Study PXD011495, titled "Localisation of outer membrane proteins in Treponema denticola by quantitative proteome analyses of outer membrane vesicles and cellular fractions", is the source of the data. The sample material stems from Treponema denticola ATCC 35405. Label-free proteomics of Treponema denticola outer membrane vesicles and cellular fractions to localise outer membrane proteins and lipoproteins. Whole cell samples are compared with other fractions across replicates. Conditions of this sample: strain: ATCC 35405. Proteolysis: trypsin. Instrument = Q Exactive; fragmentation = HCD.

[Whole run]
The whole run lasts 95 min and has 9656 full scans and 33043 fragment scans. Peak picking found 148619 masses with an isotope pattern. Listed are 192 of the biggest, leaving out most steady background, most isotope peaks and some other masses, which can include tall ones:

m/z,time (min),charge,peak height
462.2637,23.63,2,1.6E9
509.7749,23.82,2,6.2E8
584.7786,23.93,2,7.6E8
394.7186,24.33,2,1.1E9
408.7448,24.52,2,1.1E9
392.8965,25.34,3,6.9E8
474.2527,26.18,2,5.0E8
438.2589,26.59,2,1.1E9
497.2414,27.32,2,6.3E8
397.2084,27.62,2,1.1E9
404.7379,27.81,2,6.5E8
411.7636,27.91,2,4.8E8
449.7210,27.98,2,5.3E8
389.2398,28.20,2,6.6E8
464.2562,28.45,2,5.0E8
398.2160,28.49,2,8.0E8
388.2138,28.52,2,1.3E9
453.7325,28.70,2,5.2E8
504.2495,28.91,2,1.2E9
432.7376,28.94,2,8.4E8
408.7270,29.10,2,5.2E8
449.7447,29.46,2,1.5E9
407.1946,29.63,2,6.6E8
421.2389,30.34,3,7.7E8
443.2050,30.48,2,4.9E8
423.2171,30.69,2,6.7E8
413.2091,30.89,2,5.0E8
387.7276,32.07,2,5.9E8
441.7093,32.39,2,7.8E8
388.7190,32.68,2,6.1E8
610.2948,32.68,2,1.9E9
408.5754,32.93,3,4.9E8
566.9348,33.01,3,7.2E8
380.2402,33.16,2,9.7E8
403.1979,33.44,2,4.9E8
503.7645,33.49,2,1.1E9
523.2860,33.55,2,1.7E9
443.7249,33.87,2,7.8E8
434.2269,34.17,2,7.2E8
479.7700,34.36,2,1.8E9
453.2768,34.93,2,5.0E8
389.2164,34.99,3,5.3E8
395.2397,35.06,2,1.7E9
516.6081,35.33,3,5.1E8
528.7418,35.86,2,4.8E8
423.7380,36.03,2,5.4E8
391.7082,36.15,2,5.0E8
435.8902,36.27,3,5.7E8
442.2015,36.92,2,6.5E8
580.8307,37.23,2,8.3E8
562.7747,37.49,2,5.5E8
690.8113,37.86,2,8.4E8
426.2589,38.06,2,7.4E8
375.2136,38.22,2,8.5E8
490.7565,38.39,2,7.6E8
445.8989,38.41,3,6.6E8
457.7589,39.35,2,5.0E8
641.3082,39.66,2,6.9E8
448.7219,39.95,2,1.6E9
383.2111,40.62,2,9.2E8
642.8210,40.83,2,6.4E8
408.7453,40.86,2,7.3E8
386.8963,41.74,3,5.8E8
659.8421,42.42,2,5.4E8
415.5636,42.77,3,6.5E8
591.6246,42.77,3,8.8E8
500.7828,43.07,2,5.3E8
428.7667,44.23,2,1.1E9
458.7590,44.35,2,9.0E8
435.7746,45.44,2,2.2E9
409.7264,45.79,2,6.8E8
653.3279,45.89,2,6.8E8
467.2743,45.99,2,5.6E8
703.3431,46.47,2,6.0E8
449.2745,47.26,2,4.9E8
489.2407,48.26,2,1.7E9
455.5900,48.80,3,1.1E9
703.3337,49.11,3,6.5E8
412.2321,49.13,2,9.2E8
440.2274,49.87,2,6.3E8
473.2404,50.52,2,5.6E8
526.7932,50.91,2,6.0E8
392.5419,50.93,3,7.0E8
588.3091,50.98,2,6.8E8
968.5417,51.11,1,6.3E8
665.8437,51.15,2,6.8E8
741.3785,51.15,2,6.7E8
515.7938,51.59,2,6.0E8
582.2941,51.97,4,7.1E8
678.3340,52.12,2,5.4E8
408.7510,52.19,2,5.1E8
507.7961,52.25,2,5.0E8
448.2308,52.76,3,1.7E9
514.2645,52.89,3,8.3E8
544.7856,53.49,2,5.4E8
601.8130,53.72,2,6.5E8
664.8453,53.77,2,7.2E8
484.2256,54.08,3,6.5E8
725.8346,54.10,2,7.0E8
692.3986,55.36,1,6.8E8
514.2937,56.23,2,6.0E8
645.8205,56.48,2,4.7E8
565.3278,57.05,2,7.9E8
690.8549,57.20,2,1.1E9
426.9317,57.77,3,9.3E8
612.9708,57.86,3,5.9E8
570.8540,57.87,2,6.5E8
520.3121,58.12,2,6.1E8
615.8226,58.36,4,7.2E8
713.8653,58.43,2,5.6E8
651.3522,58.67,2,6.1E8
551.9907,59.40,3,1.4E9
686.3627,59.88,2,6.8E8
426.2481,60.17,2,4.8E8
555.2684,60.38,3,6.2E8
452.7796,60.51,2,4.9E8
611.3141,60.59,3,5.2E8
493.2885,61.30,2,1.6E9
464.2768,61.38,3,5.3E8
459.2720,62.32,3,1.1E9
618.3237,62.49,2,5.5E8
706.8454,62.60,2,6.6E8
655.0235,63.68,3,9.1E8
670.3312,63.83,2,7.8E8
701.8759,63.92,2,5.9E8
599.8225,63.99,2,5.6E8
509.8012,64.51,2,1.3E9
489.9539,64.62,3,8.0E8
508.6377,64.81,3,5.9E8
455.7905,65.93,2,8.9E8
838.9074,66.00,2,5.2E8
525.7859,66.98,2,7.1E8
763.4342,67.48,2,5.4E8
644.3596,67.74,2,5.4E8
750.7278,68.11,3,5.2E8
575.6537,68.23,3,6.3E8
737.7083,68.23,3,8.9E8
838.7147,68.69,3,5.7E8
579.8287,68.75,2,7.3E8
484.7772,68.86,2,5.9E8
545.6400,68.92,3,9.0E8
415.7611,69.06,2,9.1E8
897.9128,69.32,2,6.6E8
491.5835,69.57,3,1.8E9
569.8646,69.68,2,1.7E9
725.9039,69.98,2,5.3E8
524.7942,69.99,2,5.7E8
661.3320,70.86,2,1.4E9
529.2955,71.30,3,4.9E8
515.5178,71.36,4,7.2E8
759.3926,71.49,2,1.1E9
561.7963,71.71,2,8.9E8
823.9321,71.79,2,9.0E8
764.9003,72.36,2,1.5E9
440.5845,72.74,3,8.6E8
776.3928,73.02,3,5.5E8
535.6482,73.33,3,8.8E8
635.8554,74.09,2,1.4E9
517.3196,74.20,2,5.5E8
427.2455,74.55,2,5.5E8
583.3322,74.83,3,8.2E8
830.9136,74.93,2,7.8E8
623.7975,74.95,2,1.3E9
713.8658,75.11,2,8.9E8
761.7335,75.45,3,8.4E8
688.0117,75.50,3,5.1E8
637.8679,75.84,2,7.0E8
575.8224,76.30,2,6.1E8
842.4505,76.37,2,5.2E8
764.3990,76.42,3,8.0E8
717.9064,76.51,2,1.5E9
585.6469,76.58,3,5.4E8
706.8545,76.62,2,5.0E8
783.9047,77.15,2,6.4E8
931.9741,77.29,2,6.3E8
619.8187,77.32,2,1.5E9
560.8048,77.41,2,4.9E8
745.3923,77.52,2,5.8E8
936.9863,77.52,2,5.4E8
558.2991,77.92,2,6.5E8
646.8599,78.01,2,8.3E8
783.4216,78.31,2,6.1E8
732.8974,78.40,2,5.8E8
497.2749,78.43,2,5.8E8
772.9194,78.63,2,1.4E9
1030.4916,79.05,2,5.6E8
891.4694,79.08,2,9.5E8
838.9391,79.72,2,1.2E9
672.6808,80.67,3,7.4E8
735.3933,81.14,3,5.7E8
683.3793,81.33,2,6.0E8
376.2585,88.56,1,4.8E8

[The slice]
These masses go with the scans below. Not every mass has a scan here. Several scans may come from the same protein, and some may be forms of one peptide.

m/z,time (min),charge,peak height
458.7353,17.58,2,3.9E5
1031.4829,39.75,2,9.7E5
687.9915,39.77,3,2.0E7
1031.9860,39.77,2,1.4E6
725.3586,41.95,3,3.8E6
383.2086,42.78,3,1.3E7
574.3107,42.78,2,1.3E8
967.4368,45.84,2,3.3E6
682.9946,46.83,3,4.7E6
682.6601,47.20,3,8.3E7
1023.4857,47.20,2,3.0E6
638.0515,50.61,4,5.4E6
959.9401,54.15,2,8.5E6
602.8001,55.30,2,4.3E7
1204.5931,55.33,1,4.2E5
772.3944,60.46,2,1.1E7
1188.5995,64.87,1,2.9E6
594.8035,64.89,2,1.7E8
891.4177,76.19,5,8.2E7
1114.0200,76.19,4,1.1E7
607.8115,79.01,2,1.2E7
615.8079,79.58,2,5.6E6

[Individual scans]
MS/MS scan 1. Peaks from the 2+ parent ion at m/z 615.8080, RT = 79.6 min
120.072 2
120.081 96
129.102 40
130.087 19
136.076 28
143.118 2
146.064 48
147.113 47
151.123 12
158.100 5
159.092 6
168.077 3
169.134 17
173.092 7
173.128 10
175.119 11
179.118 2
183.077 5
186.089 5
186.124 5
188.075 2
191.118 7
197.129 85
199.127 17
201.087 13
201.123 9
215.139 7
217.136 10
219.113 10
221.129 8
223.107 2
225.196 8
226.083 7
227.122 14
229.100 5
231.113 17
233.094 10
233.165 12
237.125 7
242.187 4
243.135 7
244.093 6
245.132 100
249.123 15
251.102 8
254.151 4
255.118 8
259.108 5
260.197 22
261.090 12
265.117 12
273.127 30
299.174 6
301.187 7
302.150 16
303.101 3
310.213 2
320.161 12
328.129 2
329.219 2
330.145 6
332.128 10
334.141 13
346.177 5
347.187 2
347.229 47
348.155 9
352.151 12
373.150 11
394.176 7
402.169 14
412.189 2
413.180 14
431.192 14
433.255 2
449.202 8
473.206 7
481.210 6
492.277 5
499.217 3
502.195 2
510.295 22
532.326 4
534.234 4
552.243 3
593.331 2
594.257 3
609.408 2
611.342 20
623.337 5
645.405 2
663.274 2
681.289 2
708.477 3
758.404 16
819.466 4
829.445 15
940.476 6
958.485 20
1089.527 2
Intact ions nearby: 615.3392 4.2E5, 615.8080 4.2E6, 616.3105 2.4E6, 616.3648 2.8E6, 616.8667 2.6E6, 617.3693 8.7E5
Best candidate: (+42.01)-VMEAFTYSLK
Posterior probability: 0.90
Protein: Protease complex-associated polypeptide (prcA, F7ITJ4)
Annotated peaks: 120.081 -> Imm-F | 129.102 -> y1-18 | 130.087 -> y1-17 | 136.076 -> Imm-Y | 147.113 -> y1 | 173.092 -> internal EA-28 | 173.128 -> internal SL-28 | 183.077 -> internal EA-18 | 191.118 -> internal AF-28 | 201.087 -> internal EA | 201.123 -> internal SL | 219.113 -> internal AF | 221.129 -> internal FT-28 | 223.107 -> internal YS-28 | 231.113 -> internal FT-18 | 233.094 -> internal ME-28 | 237.125 -> internal TY-28 | 242.187 -> y2-18 | 245.132 -> a2 | 249.123 -> internal FT | 251.102 -> internal YS | 255.118 -> b2-18 | 260.197 -> y2 | 261.090 -> internal ME | 265.117 -> internal TY | 273.127 -> b2 | 302.150 -> internal AFT-18 | 320.161 -> internal AFT | 329.219 -> y3-18 | 330.145 -> internal EAF-18 | 332.128 -> internal MEA | 334.141 -> internal TYS-18 | 347.229 -> y3 | 348.155 -> internal EAF | 352.151 -> internal TYS | 394.176 -> internal FTY-18 | 402.169 -> b3 | 412.189 -> internal FTY | 449.202 -> internal EAFT | 473.206 -> b4 | 492.277 -> y4-18 | 499.217 -> internal FTYS | 510.295 -> y4 | 593.331 -> y5-18 | 611.342 -> y5 | 758.404 -> y6 | 829.445 -> y7 | 940.476 -> y8-18 | 958.485 -> y8 | 1089.527 -> y9

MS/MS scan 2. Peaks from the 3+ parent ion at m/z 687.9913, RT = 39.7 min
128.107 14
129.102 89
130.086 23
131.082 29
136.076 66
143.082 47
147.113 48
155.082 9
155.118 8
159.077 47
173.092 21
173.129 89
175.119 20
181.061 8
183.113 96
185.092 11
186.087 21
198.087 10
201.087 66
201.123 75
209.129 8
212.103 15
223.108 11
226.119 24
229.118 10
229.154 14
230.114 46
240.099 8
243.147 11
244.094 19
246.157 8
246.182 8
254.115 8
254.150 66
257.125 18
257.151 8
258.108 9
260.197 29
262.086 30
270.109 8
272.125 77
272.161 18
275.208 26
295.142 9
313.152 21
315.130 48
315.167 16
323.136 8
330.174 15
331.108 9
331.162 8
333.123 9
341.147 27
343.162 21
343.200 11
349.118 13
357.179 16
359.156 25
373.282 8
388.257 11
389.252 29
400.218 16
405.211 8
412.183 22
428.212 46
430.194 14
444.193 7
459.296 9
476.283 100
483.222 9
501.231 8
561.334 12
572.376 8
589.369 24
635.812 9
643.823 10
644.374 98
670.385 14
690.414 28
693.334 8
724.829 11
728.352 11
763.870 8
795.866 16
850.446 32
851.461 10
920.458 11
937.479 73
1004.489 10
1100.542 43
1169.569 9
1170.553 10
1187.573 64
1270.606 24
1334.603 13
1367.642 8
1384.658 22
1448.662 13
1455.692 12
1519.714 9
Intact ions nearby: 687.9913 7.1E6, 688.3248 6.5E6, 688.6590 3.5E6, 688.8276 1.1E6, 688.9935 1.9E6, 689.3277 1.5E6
Best candidate: ISAAEAANM(+15.99)SYSC(+57.02)TISNKK
Posterior probability: 0.99
Protein: Protease complex-associated polypeptide (prcA, F7ITJ4)
Annotated peaks: 129.102 -> y1-18 | 130.086 -> y1-17 | 131.082 -> internal SA-28 | 136.076 -> Imm-Y | 143.082 -> internal AA | 147.113 -> y1 | 159.077 -> internal SA | 173.092 -> internal AE-28 | 173.129 -> a2 | 183.113 -> b2-18 | 186.087 -> internal AN | 201.087 -> internal AE | 201.123 -> b2 | 212.103 -> internal SAA-18 | 230.114 -> internal SAA | 243.147 -> internal NK | 254.115 -> internal AAE-18 | 254.150 -> b3-18 | 257.125 -> internal AAN | 262.086 -> internal NM(+15.99) | 272.125 -> internal AAE | 272.161 -> b3 | 275.208 -> y2 | 315.167 -> internal ISN | 331.108 -> internal NM(+15.99)S-18 | 333.123 -> internal ANM(+15.99) | 343.162 -> internal AAEA | 343.200 -> b4 | 349.118 -> internal NM(+15.99)S | 359.156 -> internal SAAE | 389.252 -> y3 | 476.283 -> y4 | 589.369 -> y5 | 690.414 -> y6 | 724.829 -> y12^2 | 728.352 -> b8 | 763.870 -> y14-64^2 | 795.866 -> y14^2 | 850.446 -> y7 | 920.458 -> y8-17 | 937.479 -> y8 | 1100.542 -> y9 | 1169.569 -> y10-18 | 1170.553 -> y10-17 | 1187.573 -> y10 | 1270.606 -> y11-64 | 1334.603 -> y11 | 1384.658 -> y12-64 | 1448.662 -> y12 | 1455.692 -> y13-64

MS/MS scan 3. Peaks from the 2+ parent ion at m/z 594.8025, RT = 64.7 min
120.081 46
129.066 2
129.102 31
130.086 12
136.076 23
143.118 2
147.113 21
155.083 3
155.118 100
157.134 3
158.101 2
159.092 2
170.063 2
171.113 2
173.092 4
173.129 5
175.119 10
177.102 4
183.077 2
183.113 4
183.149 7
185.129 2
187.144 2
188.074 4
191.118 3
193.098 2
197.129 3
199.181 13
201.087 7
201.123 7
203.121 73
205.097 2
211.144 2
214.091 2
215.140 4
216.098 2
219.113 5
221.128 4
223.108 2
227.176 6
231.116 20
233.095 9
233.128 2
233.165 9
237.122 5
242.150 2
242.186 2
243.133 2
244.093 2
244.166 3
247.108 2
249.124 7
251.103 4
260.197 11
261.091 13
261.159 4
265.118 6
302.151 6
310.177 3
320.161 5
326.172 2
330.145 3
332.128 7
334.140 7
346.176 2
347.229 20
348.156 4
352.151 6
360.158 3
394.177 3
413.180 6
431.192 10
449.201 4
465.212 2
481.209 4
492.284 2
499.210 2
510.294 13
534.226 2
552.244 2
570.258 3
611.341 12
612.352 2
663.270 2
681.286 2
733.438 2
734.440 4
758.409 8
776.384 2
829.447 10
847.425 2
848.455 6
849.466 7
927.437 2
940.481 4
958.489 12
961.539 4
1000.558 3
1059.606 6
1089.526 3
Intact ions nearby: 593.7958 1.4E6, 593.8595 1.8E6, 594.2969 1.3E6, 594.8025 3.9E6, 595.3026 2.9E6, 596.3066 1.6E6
Relative to scan 1, this peptide measures about 42.01 Da lighter. Recurring here: scan 1's y2, y3, y4, y5, y6, y7, y8 and y9. Moved by the same mass: that scan's b2 to 231.116, b3 to 360.158, b4 to 431.192.
Best candidate: VMEAFTYSLK
Posterior probability: 0.99
Protein: Protease complex-associated polypeptide (prcA, F7ITJ4)
Annotated peaks: 120.081 -> Imm-F | 129.102 -> y1-18 | 130.086 -> y1-17 | 136.076 -> Imm-Y | 147.113 -> y1 | 173.092 -> internal EA-28 | 173.129 -> internal SL-28 | 183.077 -> internal EA-18 | 183.113 -> internal SL-18 | 191.118 -> internal AF-28 | 201.087 -> internal EA | 201.123 -> internal SL | 203.121 -> a2 | 219.113 -> internal AF | 221.128 -> internal FT-28 | 223.108 -> internal YS-28 | 231.116 -> b2 | 233.095 -> internal ME-28 | 237.122 -> internal TY-28 | 242.186 -> y2-18 | 247.108 -> internal TY-18 | 249.124 -> internal FT | 251.103 -> internal YS | 260.197 -> y2 | 261.091 -> internal ME | 265.118 -> internal TY | 302.151 -> internal AFT-18 | 320.161 -> internal AFT | 330.145 -> internal EAF-18 | 332.128 -> internal MEA | 334.140 -> internal TYS-18 | 347.229 -> y3 | 348.156 -> internal EAF | 352.151 -> internal TYS | 360.158 -> b3 | 431.192 -> b4 | 449.201 -> internal EAFT | 492.284 -> y4-18 | 510.294 -> y4 | 611.341 -> y5 | 758.409 -> y6 | 829.447 -> y7 | 940.481 -> y8-18 | 958.489 -> y8 | 1089.526 -> y9

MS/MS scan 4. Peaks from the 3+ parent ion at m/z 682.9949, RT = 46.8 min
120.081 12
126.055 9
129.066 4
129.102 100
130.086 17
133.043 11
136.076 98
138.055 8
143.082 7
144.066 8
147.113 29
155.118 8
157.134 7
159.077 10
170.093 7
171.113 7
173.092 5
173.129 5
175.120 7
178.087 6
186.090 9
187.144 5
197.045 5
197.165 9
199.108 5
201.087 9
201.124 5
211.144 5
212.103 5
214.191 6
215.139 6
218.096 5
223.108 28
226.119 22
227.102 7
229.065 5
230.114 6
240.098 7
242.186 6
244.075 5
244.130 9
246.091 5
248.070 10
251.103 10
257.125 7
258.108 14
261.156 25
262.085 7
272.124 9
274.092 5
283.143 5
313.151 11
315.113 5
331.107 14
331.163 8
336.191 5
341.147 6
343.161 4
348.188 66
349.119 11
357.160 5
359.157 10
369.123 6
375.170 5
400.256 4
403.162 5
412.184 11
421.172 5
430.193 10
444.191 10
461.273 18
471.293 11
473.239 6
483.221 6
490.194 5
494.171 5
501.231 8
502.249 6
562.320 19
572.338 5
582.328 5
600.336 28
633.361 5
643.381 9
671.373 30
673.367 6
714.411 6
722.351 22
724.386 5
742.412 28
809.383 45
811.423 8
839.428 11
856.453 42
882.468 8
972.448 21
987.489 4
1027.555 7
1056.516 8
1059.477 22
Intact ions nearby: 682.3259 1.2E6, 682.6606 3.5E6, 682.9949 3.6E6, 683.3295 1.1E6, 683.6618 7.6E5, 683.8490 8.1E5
Best candidate: KISAAEAANMSYSC(+57.02)TISNK via the M+1 peak
Posterior probability: 0.99
Protein: Protease complex-associated polypeptide (prcA, F7ITJ4)
Annotated peaks: 129.102 -> y1-18 | 130.086 -> y1-17 | 133.043 -> Imm-C(cam) | 136.076 -> Imm-Y | 143.082 -> internal AA | 147.113 -> y1 | 159.077 -> internal SA | 173.092 -> internal AE-28 | 173.129 -> internal IS-28 | 186.090 -> internal AN | 187.144 -> internal TI-28 | 201.087 -> internal AE | 201.124 -> internal IS | 212.103 -> internal SAA-18 | 214.191 -> a2 | 215.139 -> internal TI | 218.096 -> internal NM-28 | 223.108 -> internal SY-28 | 230.114 -> internal SAA | 242.186 -> b2 | 244.075 -> internal C(+57.02)T-18 | 244.130 -> y2-17 | 246.091 -> internal NM | 248.070 -> internal SC(+57.02) | 251.103 -> internal SY | 257.125 -> internal AAN | 261.156 -> y2 | 262.085 -> internal C(+57.02)T | 272.124 -> internal AAE | 331.107 -> internal SC(+57.02)T-18 | 331.163 -> y3-17 | 336.191 -> b7^2 | 343.161 -> internal AAEA | 348.188 -> y3 | 349.119 -> internal SC(+57.02)T | 357.160 -> internal C(+57.02)TI-18 | 359.157 -> internal SAAE | 375.170 -> internal C(+57.02)TI | 400.256 -> b4 | 461.273 -> y4 | 471.293 -> b5 | 562.320 -> y5 | 572.338 -> a6 | 582.328 -> b6-18 | 600.336 -> b6 | 643.381 -> a7 | 671.373 -> b7 | 714.411 -> a8 | 722.351 -> y6 | 742.412 -> b8 | 809.383 -> y7 | 839.428 -> b9-17 | 856.453 -> b9 | 972.448 -> y8 | 987.489 -> b10 | 1056.516 -> b11-18 | 1059.477 -> y9

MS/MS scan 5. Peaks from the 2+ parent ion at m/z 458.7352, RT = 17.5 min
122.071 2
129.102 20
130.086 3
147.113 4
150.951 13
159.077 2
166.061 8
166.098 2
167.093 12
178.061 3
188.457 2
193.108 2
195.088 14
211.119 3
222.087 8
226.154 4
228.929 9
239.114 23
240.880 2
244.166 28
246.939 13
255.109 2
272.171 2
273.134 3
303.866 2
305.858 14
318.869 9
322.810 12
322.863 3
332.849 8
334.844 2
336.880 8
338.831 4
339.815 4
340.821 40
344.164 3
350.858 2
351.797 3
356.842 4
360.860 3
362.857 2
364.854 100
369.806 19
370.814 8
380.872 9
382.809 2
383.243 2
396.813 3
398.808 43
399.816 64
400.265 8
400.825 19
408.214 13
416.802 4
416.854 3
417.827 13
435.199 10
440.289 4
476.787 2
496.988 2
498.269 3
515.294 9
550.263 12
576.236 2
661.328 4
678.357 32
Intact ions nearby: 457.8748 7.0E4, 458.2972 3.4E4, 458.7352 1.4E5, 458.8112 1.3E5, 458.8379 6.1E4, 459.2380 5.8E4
Best candidate: THYDRPK
Posterior probability: 0.99
Protein: Protease complex-associated polypeptide (prcA, F7ITJ4)
Annotated peaks: 129.102 -> y1-18 | 130.086 -> y1-17 | 147.113 -> y1 | 211.119 -> a2 | 226.154 -> y2-18 | 239.114 -> b2 | 244.166 -> y2 | 383.243 -> y3-17 | 400.265 -> y3 | 408.214 -> y6^2 | 498.269 -> y4-17 | 515.294 -> y4 | 661.328 -> y5-17 | 678.357 -> y5

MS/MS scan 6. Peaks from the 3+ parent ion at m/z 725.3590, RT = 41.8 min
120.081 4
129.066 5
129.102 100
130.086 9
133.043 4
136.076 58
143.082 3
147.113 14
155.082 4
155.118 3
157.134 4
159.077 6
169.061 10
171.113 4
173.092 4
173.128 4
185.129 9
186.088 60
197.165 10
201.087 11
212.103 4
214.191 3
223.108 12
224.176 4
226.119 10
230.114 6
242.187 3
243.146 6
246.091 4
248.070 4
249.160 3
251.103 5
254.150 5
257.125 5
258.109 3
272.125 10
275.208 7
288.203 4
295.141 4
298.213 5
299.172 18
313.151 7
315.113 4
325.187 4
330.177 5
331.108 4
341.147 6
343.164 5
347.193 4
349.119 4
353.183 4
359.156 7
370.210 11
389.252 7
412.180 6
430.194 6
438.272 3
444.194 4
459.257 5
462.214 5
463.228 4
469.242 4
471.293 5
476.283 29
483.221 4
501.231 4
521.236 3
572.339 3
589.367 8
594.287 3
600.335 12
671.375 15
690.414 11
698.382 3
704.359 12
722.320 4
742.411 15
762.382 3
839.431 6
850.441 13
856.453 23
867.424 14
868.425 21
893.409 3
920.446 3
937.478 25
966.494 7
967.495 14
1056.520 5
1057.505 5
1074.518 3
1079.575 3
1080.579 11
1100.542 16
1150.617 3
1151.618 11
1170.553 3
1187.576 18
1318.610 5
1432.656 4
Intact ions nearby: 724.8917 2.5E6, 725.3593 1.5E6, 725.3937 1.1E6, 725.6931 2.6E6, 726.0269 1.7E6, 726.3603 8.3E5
Relative to scan 2, the neutral mass is about 112.10 Da heavier. Shared peaks include scan 2's y3, y4, y5, y6, y7, y8, y9 and y10.
Best candidate: KISAAEAANMSYSC(+57.02)TISNKK
Posterior probability: 0.99
Protein: Protease complex-associated polypeptide (prcA, F7ITJ4)
Annotated peaks: 129.102 -> y1-18 | 130.086 -> y1-17 | 133.043 -> Imm-C(cam) | 136.076 -> Imm-Y | 147.113 -> y1 | 212.103 -> internal SAA-18 | 214.191 -> a2 | 224.176 -> b2-18 | 230.114 -> internal SAA | 242.187 -> b2 | 257.125 -> internal AAN | 272.125 -> internal AAE | 275.208 -> y2 | 330.177 -> internal SNK | 331.108 -> internal SC(+57.02)T-18 | 343.164 -> internal AAEA | 349.119 -> internal SC(+57.02)T | 359.156 -> internal SAAE | 389.252 -> y3 | 459.257 -> y4-17 | 469.242 -> y8^2 | 471.293 -> b5 | 476.283 -> y4 | 572.339 -> y5-17 | 589.367 -> y5 | 594.287 -> y10^2 | 600.335 -> b6 | 671.375 -> b7 | 690.414 -> y6 | 742.411 -> b8 | 839.431 -> b9-17 | 850.441 -> y7 | 856.453 -> b9 | 893.409 -> b17^2 | 920.446 -> y8-17 | 937.478 -> y8 | 1056.520 -> b11-18 | 1057.505 -> b11-17 | 1074.518 -> b11 | 1100.542 -> y9 | 1170.553 -> y10-17 | 1187.576 -> y10 | 1318.610 -> y11 | 1432.656 -> y12

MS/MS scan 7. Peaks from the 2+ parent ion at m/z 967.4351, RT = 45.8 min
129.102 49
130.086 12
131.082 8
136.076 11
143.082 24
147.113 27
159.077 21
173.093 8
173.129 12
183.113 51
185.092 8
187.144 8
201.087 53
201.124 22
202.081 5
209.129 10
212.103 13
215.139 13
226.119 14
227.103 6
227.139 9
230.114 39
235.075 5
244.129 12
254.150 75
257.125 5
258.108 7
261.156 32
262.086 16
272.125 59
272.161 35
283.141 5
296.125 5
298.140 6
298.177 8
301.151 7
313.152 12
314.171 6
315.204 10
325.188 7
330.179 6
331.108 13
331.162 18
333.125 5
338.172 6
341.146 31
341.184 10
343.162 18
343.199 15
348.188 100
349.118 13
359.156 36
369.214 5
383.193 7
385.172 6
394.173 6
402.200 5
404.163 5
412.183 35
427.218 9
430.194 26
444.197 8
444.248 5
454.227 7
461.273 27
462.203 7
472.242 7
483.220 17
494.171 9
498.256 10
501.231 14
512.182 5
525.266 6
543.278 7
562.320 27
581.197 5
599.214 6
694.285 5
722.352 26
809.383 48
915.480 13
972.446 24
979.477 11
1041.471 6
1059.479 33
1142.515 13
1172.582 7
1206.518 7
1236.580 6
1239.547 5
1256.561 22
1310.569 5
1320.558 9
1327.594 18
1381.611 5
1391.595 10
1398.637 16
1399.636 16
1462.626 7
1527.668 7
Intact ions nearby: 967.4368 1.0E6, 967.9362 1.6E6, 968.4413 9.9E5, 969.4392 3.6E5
Relative to scan 2, this peptide measures about 128.10 Da lighter. Shared peaks include that scan's b2, b3, b4 and y1. Moved by the same mass: that scan's y3 to 261.156 (y2 here), y4 to 348.188 (y3 here), y5 to 461.273 (y4 here), y6 to 562.320 (y5 here), y7 to 722.352 (y6 here).
Best candidate: ISAAEAANM(+15.99)SYSC(+57.02)TISNK
Posterior probability: 0.99
Protein: Protease complex-associated polypeptide (prcA, F7ITJ4)
Annotated peaks: 129.102 -> y1-18 | 130.086 -> y1-17 | 131.082 -> internal SA-28 | 136.076 -> Imm-Y | 143.082 -> internal AA | 147.113 -> y1 | 159.077 -> internal SA | 173.093 -> internal AE-28 | 173.129 -> a2 | 183.113 -> b2-18 | 187.144 -> internal TI-28 | 201.087 -> internal AE | 201.124 -> b2 | 202.081 -> internal SN | 212.103 -> internal SAA-18 | 215.139 -> internal TI | 230.114 -> internal SAA | 235.075 -> internal M(+15.99)S | 244.129 -> y2-17 | 254.150 -> b3-18 | 257.125 -> internal AAN | 261.156 -> y2 | 262.086 -> internal NM(+15.99) | 272.125 -> internal AAE | 272.161 -> b3 | 315.204 -> a4 | 325.188 -> b4-18 | 330.179 -> y3-18 | 331.108 -> internal NM(+15.99)S-18 | 331.162 -> y3-17 | 333.125 -> internal ANM(+15.99) | 343.162 -> internal AAEA | 343.199 -> b4 | 348.188 -> y3 | 349.118 -> internal NM(+15.99)S | 359.156 -> internal SAAE | 404.163 -> internal AANM(+15.99) | 444.248 -> y4-17 | 454.227 -> b5-18 | 461.273 -> y4 | 462.203 -> internal SC(+57.02)TI | 472.242 -> b5 | 512.182 -> internal NM(+15.99)SY | 525.266 -> b6-18 | 543.278 -> b6 | 562.320 -> y5 | 722.352 -> y6 | 809.383 -> y7 | 972.446 -> y8 | 1041.471 -> y9-18 | 1059.479 -> y9 | 1142.515 -> y10-64 | 1206.518 -> y10 | 1256.561 -> y11-64 | 1320.558 -> y11 | 1327.594 -> y12-64 | 1391.595 -> y12 | 1398.637 -> y13-64 | 1399.636 -> y13-64+i | 1462.626 -> y13 | 1527.668 -> y14-64

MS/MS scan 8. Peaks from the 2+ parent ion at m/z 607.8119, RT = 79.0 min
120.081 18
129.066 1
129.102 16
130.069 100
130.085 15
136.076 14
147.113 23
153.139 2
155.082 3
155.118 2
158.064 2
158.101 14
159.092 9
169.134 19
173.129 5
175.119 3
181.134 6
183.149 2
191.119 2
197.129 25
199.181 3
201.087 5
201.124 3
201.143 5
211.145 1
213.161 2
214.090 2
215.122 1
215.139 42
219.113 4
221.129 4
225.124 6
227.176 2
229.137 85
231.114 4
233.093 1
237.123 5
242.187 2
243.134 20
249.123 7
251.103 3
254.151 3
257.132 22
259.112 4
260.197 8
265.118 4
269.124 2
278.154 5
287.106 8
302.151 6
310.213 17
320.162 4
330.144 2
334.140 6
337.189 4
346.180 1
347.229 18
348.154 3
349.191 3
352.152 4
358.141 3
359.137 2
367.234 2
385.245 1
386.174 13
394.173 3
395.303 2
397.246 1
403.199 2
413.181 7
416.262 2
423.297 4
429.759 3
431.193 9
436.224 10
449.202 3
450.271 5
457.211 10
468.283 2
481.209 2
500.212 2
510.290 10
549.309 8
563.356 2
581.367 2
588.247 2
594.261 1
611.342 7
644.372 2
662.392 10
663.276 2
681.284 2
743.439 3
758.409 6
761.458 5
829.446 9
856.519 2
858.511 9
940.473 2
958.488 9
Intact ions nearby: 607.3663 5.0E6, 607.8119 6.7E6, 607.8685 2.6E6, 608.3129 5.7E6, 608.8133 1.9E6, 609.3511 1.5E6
Relative to scan 3, this peptide measures about 26.02 Da heavier. The peaks in common include scan 3's y1, y2, y3, y4, y5, y6, y7 and y8. Shifted by that mass: that scan's b2 to 257.132, b3 to 386.174, b4 to 457.211.
Best candidate: (+26.02)-VMEAFTYSLK
Posterior probability: 0.90
Protein: Protease complex-associated polypeptide (prcA, F7ITJ4)
Annotated peaks: 120.081 -> Imm-F | 129.102 -> y1-18 | 130.085 -> y1-17 | 136.076 -> Imm-Y | 147.113 -> y1 | 229.137 -> a2 | 242.187 -> y2-18 | 257.132 -> b2 | 260.197 -> y2 | 302.151 -> internal AFT-18 | 320.162 -> internal AFT | 330.144 -> internal EAF-18 | 334.140 -> internal TYS-18 | 347.229 -> y3 | 348.154 -> internal EAF | 352.152 -> internal TYS | 386.174 -> b3 | 449.202 -> internal EAFT | 457.211 -> b4 | 510.290 -> y4 | 611.342 -> y5 | 758.409 -> y6 | 829.446 -> y7 | 940.473 -> y8-18 | 958.488 -> y8

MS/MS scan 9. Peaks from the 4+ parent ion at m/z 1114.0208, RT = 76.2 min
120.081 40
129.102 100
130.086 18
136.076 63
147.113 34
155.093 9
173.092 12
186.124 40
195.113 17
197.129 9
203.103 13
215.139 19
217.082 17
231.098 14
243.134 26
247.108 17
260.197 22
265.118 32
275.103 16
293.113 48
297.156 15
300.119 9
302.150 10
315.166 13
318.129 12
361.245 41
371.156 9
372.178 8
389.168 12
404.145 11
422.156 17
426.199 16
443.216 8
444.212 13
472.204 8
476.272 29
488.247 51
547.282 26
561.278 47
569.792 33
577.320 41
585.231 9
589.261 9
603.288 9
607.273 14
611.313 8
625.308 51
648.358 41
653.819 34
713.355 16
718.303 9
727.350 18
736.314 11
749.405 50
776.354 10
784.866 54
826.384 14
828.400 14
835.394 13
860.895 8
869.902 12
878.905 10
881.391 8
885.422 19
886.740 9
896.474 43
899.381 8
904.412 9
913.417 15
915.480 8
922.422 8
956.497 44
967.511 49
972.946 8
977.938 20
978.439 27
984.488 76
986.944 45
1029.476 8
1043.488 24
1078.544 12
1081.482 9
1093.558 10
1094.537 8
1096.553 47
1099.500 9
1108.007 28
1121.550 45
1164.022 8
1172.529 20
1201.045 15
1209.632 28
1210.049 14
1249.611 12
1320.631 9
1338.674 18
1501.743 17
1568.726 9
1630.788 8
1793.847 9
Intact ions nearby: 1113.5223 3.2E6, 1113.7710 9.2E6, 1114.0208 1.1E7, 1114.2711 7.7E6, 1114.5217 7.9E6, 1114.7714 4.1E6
Best candidate: TETRPGWGVHQGFDTSSELEEGKEYEYEIEAFTATDTLK via the M+2 peak
Posterior probability: 0.99
Protein: Protease complex-associated polypeptide (prcA, F7ITJ4)
Annotated peaks: 120.081 -> Imm-F | 129.102 -> y1-18 | 130.086 -> y1-17 | 136.076 -> Imm-Y | 147.113 -> y1 | 173.092 -> internal TA | 186.124 -> internal GK | 197.129 -> internal TL-18 | 203.103 -> a2 | 215.139 -> internal TL | 217.082 -> internal DT | 231.098 -> b2 | 243.134 -> internal EL | 260.197 -> y2 | 265.118 -> internal EY-28 | 275.103 -> internal EY-18 | 293.113 -> internal EY | 297.156 -> internal EGK-18 | 300.119 -> internal TDT-18 | 315.166 -> internal EGK | 318.129 -> internal TDT | 361.245 -> y3 | 372.178 -> internal ELE | 389.168 -> internal TATD | 404.145 -> internal EYE-18 | 422.156 -> internal EYE | 443.216 -> b8^2 | 444.212 -> internal EEGK | 476.272 -> y4 | 488.247 -> b4 | 561.278 -> b10^2 | 577.320 -> y5 | 625.308 -> b11^2 | 648.358 -> y6 | 653.819 -> b12^2 | 727.350 -> b13^2 | 749.405 -> y7 | 776.354 -> b14-17^2 | 784.866 -> b14^2 | 826.384 -> b15-18^2 | 828.400 -> b7 | 835.394 -> b15^2 | 869.902 -> b16-18^2 | 878.905 -> b16^2 | 885.422 -> b8 | 886.740 -> b24^3 | 896.474 -> y8 | 913.417 -> b17-18^2 | 922.422 -> b17^2 | 956.497 -> a9 | 967.511 -> y9 | 977.938 -> b18-18^2 | 978.439 -> b18-17^2 | 984.488 -> b9 | 986.944 -> b18^2 | 1043.488 -> b19^2 | 1078.544 -> y10-18 | 1081.482 -> b28^3 | 1093.558 -> a10 | 1096.553 -> y10 | 1099.500 -> b20-17^2 | 1108.007 -> b20^2 | 1121.550 -> b10 | 1164.022 -> b21-17^2 | 1172.529 -> b21^2 | 1201.045 -> b22^2 | 1209.632 -> y11 | 1249.611 -> b11 | 1338.674 -> y12 | 1501.743 -> y13 | 1568.726 -> b14 | 1630.788 -> y14 | 1793.847 -> y15

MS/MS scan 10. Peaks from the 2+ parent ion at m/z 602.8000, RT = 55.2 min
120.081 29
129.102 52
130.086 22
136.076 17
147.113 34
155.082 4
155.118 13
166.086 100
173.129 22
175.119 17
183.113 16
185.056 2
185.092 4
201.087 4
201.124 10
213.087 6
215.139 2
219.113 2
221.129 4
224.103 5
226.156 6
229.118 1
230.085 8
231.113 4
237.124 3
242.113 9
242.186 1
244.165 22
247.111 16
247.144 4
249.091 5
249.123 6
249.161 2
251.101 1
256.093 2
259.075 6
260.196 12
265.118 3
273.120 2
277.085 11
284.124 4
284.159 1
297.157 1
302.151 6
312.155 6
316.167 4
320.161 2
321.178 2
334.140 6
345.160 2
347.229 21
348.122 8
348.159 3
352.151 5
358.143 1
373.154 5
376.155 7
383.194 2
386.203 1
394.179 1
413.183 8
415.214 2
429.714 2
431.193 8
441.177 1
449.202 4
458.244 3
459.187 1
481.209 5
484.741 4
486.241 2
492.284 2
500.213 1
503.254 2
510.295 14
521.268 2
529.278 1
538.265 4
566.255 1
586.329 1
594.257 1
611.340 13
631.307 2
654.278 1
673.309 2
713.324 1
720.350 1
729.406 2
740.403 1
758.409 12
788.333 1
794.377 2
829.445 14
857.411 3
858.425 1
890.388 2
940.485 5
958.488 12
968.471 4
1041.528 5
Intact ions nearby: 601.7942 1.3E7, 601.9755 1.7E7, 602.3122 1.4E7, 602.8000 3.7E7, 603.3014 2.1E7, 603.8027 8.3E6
Compared with scan 3, the neutral mass is about 15.99 Da heavier. Recurring here: that scan's y1, y2, y3, y4, y5, y6, y7 and y8. Shifted by that mass: that scan's b2 to 247.111, b3 to 376.155.
Best candidate: VM(+15.99)EAFTYSLK
Posterior probability: 0.99
Protein: Protease complex-associated polypeptide (prcA, F7ITJ4)
Annotated peaks: 120.081 -> Imm-F | 129.102 -> y1-18 | 130.086 -> y1-17 | 136.076 -> Imm-Y | 147.113 -> y1 | 183.113 -> b2-64 | 219.113 -> a2 | 242.186 -> y2-18 | 247.111 -> b2 | 260.196 -> y2 | 302.151 -> internal AFT-18 | 312.155 -> b3-64 | 320.161 -> internal AFT | 334.140 -> internal TYS-18 | 347.229 -> y3 | 348.122 -> internal M(+15.99)EA | 348.159 -> a3 | 352.151 -> internal TYS | 358.143 -> b3-18 | 376.155 -> b3 | 383.194 -> b4-64 | 449.202 -> internal EAFT | 492.284 -> y4-18 | 510.295 -> y4 | 594.257 -> b5 | 611.340 -> y5 | 631.307 -> b6-64 | 740.403 -> y6-18 | 758.409 -> y6 | 794.377 -> b7-64 | 829.445 -> y7 | 940.485 -> y8-18 | 958.488 -> y8 | 1041.528 -> y9-64

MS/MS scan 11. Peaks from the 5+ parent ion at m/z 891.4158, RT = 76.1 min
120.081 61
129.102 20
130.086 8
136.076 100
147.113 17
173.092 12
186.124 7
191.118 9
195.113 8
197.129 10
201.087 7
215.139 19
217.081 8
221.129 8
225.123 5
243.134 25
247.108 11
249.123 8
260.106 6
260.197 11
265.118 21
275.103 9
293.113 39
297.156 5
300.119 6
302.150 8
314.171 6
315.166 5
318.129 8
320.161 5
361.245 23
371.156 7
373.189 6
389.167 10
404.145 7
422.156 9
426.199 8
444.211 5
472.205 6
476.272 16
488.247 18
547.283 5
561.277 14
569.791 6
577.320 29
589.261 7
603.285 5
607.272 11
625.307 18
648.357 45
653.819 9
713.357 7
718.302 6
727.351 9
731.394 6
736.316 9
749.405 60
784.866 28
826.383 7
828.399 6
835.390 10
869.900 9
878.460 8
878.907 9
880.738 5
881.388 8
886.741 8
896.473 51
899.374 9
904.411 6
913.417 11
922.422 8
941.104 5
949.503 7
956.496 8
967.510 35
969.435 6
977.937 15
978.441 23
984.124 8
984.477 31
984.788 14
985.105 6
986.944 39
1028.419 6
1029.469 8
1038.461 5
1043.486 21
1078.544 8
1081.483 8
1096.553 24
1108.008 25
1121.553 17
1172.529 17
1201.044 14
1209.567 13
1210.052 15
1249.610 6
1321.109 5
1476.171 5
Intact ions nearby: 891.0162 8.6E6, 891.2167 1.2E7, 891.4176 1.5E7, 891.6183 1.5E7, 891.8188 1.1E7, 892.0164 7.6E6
Best candidate: TETRPGWGVHQGFDTSSELEEGKEYEYEIEAFTATDTLK via the M+2 peak
Posterior probability: 0.99
Protein: Protease complex-associated polypeptide (prcA, F7ITJ4)
Annotated peaks: 120.081 -> Imm-F | 129.102 -> y1-18 | 130.086 -> y1-17 | 136.076 -> Imm-Y | 147.113 -> y1 | 173.092 -> internal TA | 186.124 -> internal GK | 197.129 -> internal TL-18 | 201.087 -> internal EA | 215.139 -> internal TL | 217.081 -> internal DT | 221.129 -> internal FT-28 | 225.123 -> internal EL-18 | 243.134 -> internal EL | 249.123 -> internal FT | 260.197 -> y2 | 265.118 -> internal EY-28 | 275.103 -> internal EY-18 | 293.113 -> internal EY | 297.156 -> internal EGK-18 | 300.119 -> internal TDT-18 | 302.150 -> internal AFT-18 | 314.171 -> internal IEA | 315.166 -> internal EGK | 318.129 -> internal TDT | 320.161 -> internal AFT | 361.245 -> y3 | 389.167 -> internal TATD | 404.145 -> internal EYE-18 | 422.156 -> internal EYE | 444.211 -> internal EEGK | 476.272 -> y4 | 488.247 -> b4 | 561.277 -> b10^2 | 577.320 -> y5 | 625.307 -> b11^2 | 648.357 -> y6 | 653.819 -> b12^2 | 727.351 -> b13^2 | 731.394 -> y7-18 | 749.405 -> y7 | 784.866 -> b14^2 | 826.383 -> b15-18^2 | 828.399 -> b7 | 835.390 -> b15^2 | 869.900 -> b16-18^2 | 878.460 -> y8-18 | 878.907 -> b16^2 | 886.741 -> b24^3 | 896.473 -> y8 | 913.417 -> b17-18^2 | 922.422 -> b17^2 | 941.104 -> b25^3 | 949.503 -> y9-18 | 967.510 -> y9 | 977.937 -> b18-18^2 | 978.441 -> b18-18^2+i | 986.944 -> b18^2 | 1038.461 -> b27^3 | 1043.486 -> b19^2 | 1078.544 -> y10-18 | 1081.483 -> b28^3 | 1096.553 -> y10 | 1108.008 -> b20^2 | 1121.553 -> b10 | 1172.529 -> b21^2 | 1201.044 -> b22^2 | 1249.610 -> b11

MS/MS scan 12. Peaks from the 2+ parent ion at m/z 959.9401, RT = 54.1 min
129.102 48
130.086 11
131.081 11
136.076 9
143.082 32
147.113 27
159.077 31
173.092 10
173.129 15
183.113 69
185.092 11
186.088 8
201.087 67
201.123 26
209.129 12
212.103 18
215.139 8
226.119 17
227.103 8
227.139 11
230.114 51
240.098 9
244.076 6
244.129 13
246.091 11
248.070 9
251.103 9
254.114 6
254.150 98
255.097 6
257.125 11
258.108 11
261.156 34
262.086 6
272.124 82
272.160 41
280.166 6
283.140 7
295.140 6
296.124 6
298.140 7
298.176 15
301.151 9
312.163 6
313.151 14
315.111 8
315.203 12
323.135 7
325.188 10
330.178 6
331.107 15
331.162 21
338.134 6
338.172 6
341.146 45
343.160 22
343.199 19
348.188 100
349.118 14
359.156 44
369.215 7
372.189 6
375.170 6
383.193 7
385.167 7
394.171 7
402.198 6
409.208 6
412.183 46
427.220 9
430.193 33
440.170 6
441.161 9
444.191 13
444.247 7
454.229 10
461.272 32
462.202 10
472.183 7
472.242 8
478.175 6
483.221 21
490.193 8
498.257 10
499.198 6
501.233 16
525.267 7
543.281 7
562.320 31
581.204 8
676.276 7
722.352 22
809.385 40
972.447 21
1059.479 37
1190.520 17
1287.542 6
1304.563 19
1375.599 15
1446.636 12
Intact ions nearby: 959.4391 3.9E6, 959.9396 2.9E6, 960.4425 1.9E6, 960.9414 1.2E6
Best candidate: ISAAEAANMSYSC(+57.02)TISNK via the M+1 peak
Posterior probability: 0.99
Protein: Protease complex-associated polypeptide (prcA, F7ITJ4)
Annotated peaks: 129.102 -> y1-18 | 130.086 -> y1-17 | 131.081 -> internal SA-28 | 136.076 -> Imm-Y | 143.082 -> internal AA | 147.113 -> y1 | 159.077 -> internal SA | 173.092 -> internal AE-28 | 173.129 -> a2 | 183.113 -> b2-18 | 186.088 -> internal AN | 201.087 -> internal AE | 201.123 -> b2 | 212.103 -> internal SAA-18 | 215.139 -> internal TI | 230.114 -> internal SAA | 244.076 -> internal C(+57.02)T-18 | 244.129 -> y2-17 | 246.091 -> internal NM | 248.070 -> internal SC(+57.02) | 251.103 -> internal SY | 254.114 -> internal AAE-18 | 254.150 -> b3-18 | 257.125 -> internal AAN | 261.156 -> y2 | 262.086 -> internal C(+57.02)T | 272.124 -> internal AAE | 272.160 -> b3 | 315.203 -> a4 | 325.188 -> b4-18 | 330.178 -> y3-18 | 331.107 -> internal SC(+57.02)T-18 | 331.162 -> y3-17 | 338.134 -> internal SYS | 343.160 -> internal AAEA | 343.199 -> b4 | 348.188 -> y3 | 349.118 -> internal SC(+57.02)T | 359.156 -> internal SAAE | 375.170 -> internal C(+57.02)TI | 444.247 -> y4-17 | 454.229 -> b5-18 | 461.272 -> y4 | 462.202 -> internal SC(+57.02)TI | 472.242 -> b5 | 525.267 -> b6-18 | 543.281 -> b6 | 562.320 -> y5 | 722.352 -> y6 | 809.385 -> y7 | 972.447 -> y8 | 1059.479 -> y9 | 1190.520 -> y10 | 1287.542 -> y11-17 | 1304.563 -> y11 | 1375.599 -> y12 | 1446.636 -> y13

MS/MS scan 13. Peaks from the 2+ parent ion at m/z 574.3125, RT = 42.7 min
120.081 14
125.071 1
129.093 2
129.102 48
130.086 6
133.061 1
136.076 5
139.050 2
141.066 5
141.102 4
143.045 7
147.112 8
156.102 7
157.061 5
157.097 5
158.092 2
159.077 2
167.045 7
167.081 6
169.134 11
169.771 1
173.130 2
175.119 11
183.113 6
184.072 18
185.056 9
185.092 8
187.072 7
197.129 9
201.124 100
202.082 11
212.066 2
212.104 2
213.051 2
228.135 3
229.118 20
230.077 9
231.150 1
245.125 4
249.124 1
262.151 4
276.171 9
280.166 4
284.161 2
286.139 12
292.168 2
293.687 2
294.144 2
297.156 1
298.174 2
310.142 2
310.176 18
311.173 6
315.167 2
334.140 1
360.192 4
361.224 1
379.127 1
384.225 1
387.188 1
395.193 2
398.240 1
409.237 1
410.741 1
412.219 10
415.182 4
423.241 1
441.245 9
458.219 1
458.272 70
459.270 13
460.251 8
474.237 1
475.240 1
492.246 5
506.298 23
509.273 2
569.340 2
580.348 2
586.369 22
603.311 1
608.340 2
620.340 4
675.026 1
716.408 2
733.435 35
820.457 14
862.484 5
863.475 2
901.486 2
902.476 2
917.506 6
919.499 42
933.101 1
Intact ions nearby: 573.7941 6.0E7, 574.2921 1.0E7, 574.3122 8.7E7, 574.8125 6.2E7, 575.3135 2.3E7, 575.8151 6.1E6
Best candidate: DIGEFKPVSR
Posterior probability: 0.99
Protein: Protease complex-associated polypeptide (prcA, F7ITJ4)
Annotated peaks: 120.081 -> Imm-F | 158.092 -> y1-17 | 159.077 -> internal GE-28 | 169.134 -> internal PV-28 | 175.119 -> y1 | 187.072 -> internal GE | 197.129 -> internal PV | 201.124 -> a2 | 229.118 -> b2 | 245.125 -> y2-17 | 262.151 -> y2 | 276.171 -> internal FK | 284.161 -> internal PVS | 286.139 -> b3 | 293.687 -> y5^2 | 334.140 -> internal GEF | 387.188 -> a4 | 415.182 -> b4 | 441.245 -> y4-17 | 458.272 -> y4 | 460.251 -> y8^2 | 569.340 -> y5-17 | 586.369 -> y5 | 716.408 -> y6-17 | 733.435 -> y6 | 862.484 -> y7 | 901.486 -> y8-18 | 902.476 -> y8-17 | 919.499 -> y8
Likely also present: NDPSLNPVYK [z=2] - 147.112 -> y1 | 230.077 -> b2 | 310.176 -> y2 | 506.298 -> y4 | 620.340 -> y5 | 820.457 -> y7 | 917.506 -> y8

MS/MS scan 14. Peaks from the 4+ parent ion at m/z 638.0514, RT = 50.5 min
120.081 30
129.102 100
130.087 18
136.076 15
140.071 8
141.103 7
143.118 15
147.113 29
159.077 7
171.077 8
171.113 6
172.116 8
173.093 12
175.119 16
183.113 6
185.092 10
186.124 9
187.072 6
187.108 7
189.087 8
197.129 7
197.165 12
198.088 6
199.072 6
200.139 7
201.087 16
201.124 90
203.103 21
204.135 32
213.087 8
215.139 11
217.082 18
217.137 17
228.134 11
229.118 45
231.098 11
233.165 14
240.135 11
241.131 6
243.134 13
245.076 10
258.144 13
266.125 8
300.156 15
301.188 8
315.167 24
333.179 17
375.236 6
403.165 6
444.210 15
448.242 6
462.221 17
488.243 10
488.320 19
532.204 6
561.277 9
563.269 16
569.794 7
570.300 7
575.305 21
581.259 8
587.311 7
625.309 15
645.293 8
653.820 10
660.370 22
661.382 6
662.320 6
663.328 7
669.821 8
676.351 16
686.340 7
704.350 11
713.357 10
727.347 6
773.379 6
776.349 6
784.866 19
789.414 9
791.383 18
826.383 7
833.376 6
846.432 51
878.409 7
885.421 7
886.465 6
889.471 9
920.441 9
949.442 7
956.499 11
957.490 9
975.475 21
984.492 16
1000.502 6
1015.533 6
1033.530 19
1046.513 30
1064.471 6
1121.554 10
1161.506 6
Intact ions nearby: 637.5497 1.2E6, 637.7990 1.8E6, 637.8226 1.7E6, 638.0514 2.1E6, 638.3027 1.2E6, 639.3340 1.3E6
Best candidate: TETRPGWGVHQGFDTSSELEEGK via the M+2 peak
Posterior probability: 0.99
Protein: Protease complex-associated polypeptide (prcA, F7ITJ4)
Annotated peaks: 120.081 -> Imm-F | 129.102 -> y1-18 | 130.087 -> y1-17 | 147.113 -> y1 | 186.124 -> y2-18 | 187.108 -> y2-17 | 203.103 -> a2 | 204.135 -> y2 | 213.087 -> b2-18 | 231.098 -> b2 | 315.167 -> y3-18 | 333.179 -> y3 | 444.210 -> y4-18 | 462.221 -> y4 | 488.243 -> b4 | 561.277 -> b10^2 | 575.305 -> y5 | 625.309 -> b11^2 | 653.820 -> b12^2 | 686.340 -> y6-18 | 704.350 -> y6 | 727.347 -> b13^2 | 776.349 -> b14-17^2 | 784.866 -> b14^2 | 791.383 -> y7 | 826.383 -> b15-18^2 | 878.409 -> y8 | 885.421 -> b8 | 956.499 -> a9 | 984.492 -> b9 | 1121.554 -> b10

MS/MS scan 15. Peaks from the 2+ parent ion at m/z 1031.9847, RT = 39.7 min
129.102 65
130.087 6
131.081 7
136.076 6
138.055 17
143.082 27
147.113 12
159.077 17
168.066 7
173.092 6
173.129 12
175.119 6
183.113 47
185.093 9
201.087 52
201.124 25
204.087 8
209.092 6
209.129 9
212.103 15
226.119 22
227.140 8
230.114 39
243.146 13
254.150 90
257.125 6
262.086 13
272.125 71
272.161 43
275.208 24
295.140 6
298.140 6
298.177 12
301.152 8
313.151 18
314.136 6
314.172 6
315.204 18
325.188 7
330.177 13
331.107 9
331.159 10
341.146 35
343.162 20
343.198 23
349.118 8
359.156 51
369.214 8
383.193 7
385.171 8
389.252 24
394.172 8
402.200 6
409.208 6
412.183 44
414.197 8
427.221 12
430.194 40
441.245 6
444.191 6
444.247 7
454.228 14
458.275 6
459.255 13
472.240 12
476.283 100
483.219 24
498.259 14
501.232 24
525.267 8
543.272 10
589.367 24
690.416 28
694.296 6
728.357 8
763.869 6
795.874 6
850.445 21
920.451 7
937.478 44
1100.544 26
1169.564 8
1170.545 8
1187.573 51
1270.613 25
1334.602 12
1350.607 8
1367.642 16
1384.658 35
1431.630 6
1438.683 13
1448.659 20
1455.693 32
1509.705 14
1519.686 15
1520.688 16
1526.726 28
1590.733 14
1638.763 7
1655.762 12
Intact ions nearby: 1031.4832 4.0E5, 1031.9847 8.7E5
Best candidate: ISAAEAANM(+15.99)SYSC(+57.02)TISNKK via the M+1 peak
Posterior probability: 0.99
Protein: Protease complex-associated polypeptide (prcA, F7ITJ4)
Annotated peaks: 129.102 -> y1-18 | 130.087 -> y1-17 | 131.081 -> internal SA-28 | 136.076 -> Imm-Y | 143.082 -> internal AA | 147.113 -> y1 | 159.077 -> internal SA | 173.092 -> internal AE-28 | 173.129 -> a2 | 183.113 -> b2-18 | 201.087 -> internal AE | 201.124 -> b2 | 212.103 -> internal SAA-18 | 230.114 -> internal SAA | 243.146 -> internal NK | 254.150 -> b3-18 | 257.125 -> internal AAN | 262.086 -> internal NM(+15.99) | 272.125 -> internal AAE | 272.161 -> b3 | 275.208 -> y2 | 315.204 -> a4 | 325.188 -> b4-18 | 330.177 -> internal SNK | 331.107 -> internal NM(+15.99)S-18 | 343.162 -> internal AAEA | 343.198 -> b4 | 349.118 -> internal NM(+15.99)S | 359.156 -> internal SAAE | 389.252 -> y3 | 444.247 -> a5 | 454.228 -> b5-18 | 458.275 -> y4-18 | 459.255 -> y4-17 | 472.240 -> b5 | 476.283 -> y4 | 525.267 -> b6-18 | 589.367 -> y5 | 690.416 -> y6 | 728.357 -> b8 | 763.869 -> y14-64^2 | 795.874 -> y14^2 | 850.445 -> y7 | 920.451 -> y8-17 | 937.478 -> y8 | 1100.544 -> y9 | 1169.564 -> y10-18 | 1170.545 -> y10-17 | 1187.573 -> y10 | 1270.613 -> y11-64 | 1334.602 -> y11 | 1384.658 -> y12-64 | 1431.630 -> y12-17 | 1448.659 -> y12 | 1455.693 -> y13-64 | 1519.686 -> y13 | 1520.688 -> y13+i | 1526.726 -> y14-64 | 1590.733 -> y14 | 1655.762 -> y15-64

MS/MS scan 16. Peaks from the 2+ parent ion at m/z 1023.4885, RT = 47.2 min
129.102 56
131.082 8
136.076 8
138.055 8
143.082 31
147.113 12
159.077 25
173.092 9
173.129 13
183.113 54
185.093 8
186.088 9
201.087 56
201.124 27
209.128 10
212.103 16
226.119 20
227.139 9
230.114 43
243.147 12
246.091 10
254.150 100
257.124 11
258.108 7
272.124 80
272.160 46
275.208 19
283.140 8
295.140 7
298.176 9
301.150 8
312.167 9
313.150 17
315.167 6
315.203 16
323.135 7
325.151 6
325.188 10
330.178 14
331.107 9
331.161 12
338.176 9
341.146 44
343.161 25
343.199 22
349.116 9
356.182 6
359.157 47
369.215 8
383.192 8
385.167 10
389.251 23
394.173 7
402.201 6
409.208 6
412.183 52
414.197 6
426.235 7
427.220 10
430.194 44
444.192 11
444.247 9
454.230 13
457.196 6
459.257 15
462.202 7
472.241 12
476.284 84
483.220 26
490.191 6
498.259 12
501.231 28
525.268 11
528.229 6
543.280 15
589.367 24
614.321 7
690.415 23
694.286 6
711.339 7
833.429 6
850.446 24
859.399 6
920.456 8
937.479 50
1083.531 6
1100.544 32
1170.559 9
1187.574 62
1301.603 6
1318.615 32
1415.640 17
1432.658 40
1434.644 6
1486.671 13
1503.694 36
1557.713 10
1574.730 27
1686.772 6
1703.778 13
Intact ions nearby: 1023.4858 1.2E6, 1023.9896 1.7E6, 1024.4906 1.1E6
Compared with scan 2, the neutral mass is about 15.99 Da lighter. Recurring here: that scan's y3, y4, y5, y6, y7, y8, y9 and y10. Shifted by that mass: scan 2's y11 to 1318.615, y12 to 1432.658.
Best candidate: ISAAEAANMSYSC(+57.02)TISNKK
Posterior probability: 0.99
Protein: Protease complex-associated polypeptide (prcA, F7ITJ4)
Annotated peaks: 129.102 -> y1-18 | 131.082 -> internal SA-28 | 136.076 -> Imm-Y | 143.082 -> internal AA | 147.113 -> y1 | 159.077 -> internal SA | 173.092 -> internal AE-28 | 173.129 -> a2 | 183.113 -> b2-18 | 186.088 -> internal AN | 201.087 -> internal AE | 201.124 -> b2 | 212.103 -> internal SAA-18 | 230.114 -> internal SAA | 243.147 -> internal NK | 246.091 -> internal NM | 254.150 -> b3-18 | 257.124 -> internal AAN | 272.124 -> internal AAE | 272.160 -> b3 | 275.208 -> y2 | 312.167 -> internal SNK-18 | 315.167 -> internal ISN | 315.203 -> a4 | 325.188 -> b4-18 | 330.178 -> internal SNK | 331.107 -> internal SC(+57.02)T-18 | 343.161 -> internal AAEA | 343.199 -> b4 | 349.116 -> internal SC(+57.02)T | 359.157 -> internal SAAE | 389.251 -> y3 | 444.247 -> a5 | 454.230 -> b5-18 | 459.257 -> y4-17 | 462.202 -> internal SC(+57.02)TI | 472.241 -> b5 | 476.284 -> y4 | 525.268 -> b6-18 | 543.280 -> b6 | 589.367 -> y5 | 614.321 -> b7 | 690.415 -> y6 | 850.446 -> y7 | 859.399 -> b9 | 920.456 -> y8-17 | 937.479 -> y8 | 1100.544 -> y9 | 1187.574 -> y10 | 1318.615 -> y11 | 1415.640 -> y12-17 | 1432.658 -> y12 | 1486.671 -> y13-17 | 1503.694 -> y13 | 1557.713 -> y14-17 | 1574.730 -> y14 | 1703.778 -> y15

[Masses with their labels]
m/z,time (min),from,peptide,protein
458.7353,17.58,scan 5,THYDRPK,prcA
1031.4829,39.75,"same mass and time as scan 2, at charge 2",ISAAEAANM(+15.99)SYSC(+57.02)TISNKK,prcA
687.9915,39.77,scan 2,ISAAEAANM(+15.99)SYSC(+57.02)TISNKK,prcA
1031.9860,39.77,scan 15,ISAAEAANM(+15.99)SYSC(+57.02)TISNKK via the M+1 peak,prcA
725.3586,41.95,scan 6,KISAAEAANMSYSC(+57.02)TISNKK,prcA
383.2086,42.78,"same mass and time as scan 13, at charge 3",DIGEFKPVSR,prcA
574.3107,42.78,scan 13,DIGEFKPVSR,prcA
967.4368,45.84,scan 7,ISAAEAANM(+15.99)SYSC(+57.02)TISNK,prcA
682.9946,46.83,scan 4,KISAAEAANMSYSC(+57.02)TISNK via the M+1 peak,prcA
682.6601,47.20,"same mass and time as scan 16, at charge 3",ISAAEAANMSYSC(+57.02)TISNKK,prcA
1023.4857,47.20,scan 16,ISAAEAANMSYSC(+57.02)TISNKK,prcA
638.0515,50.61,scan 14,TETRPGWGVHQGFDTSSELEEGK via the M+2 peak,prcA
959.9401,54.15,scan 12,ISAAEAANMSYSC(+57.02)TISNK via the M+1 peak,prcA
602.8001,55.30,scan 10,VM(+15.99)EAFTYSLK,prcA
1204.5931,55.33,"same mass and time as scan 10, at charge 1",VM(+15.99)EAFTYSLK,prcA
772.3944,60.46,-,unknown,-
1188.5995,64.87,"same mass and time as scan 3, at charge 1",VMEAFTYSLK,prcA
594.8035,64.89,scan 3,VMEAFTYSLK,prcA
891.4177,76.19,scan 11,TETRPGWGVHQGFDTSSELEEGKEYEYEIEAFTATDTLK via the M+2 peak,prcA
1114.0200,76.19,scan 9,TETRPGWGVHQGFDTSSELEEGKEYEYEIEAFTATDTLK via the M+2 peak,prcA
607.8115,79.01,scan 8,(+26.02)-VMEAFTYSLK,prcA
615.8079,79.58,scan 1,(+42.01)-VMEAFTYSLK,prcA

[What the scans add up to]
- Scans 1, 2, 3, 4, 5, 6, 7, 8, 9, 10, 11, 12, 13, 14, 15 and 16: 9 peptides of Protease complex-associated polypeptide (prcA, F7ITJ4). These scans cover residues 356-411, 419-428 and 435-454 of its 639 residues.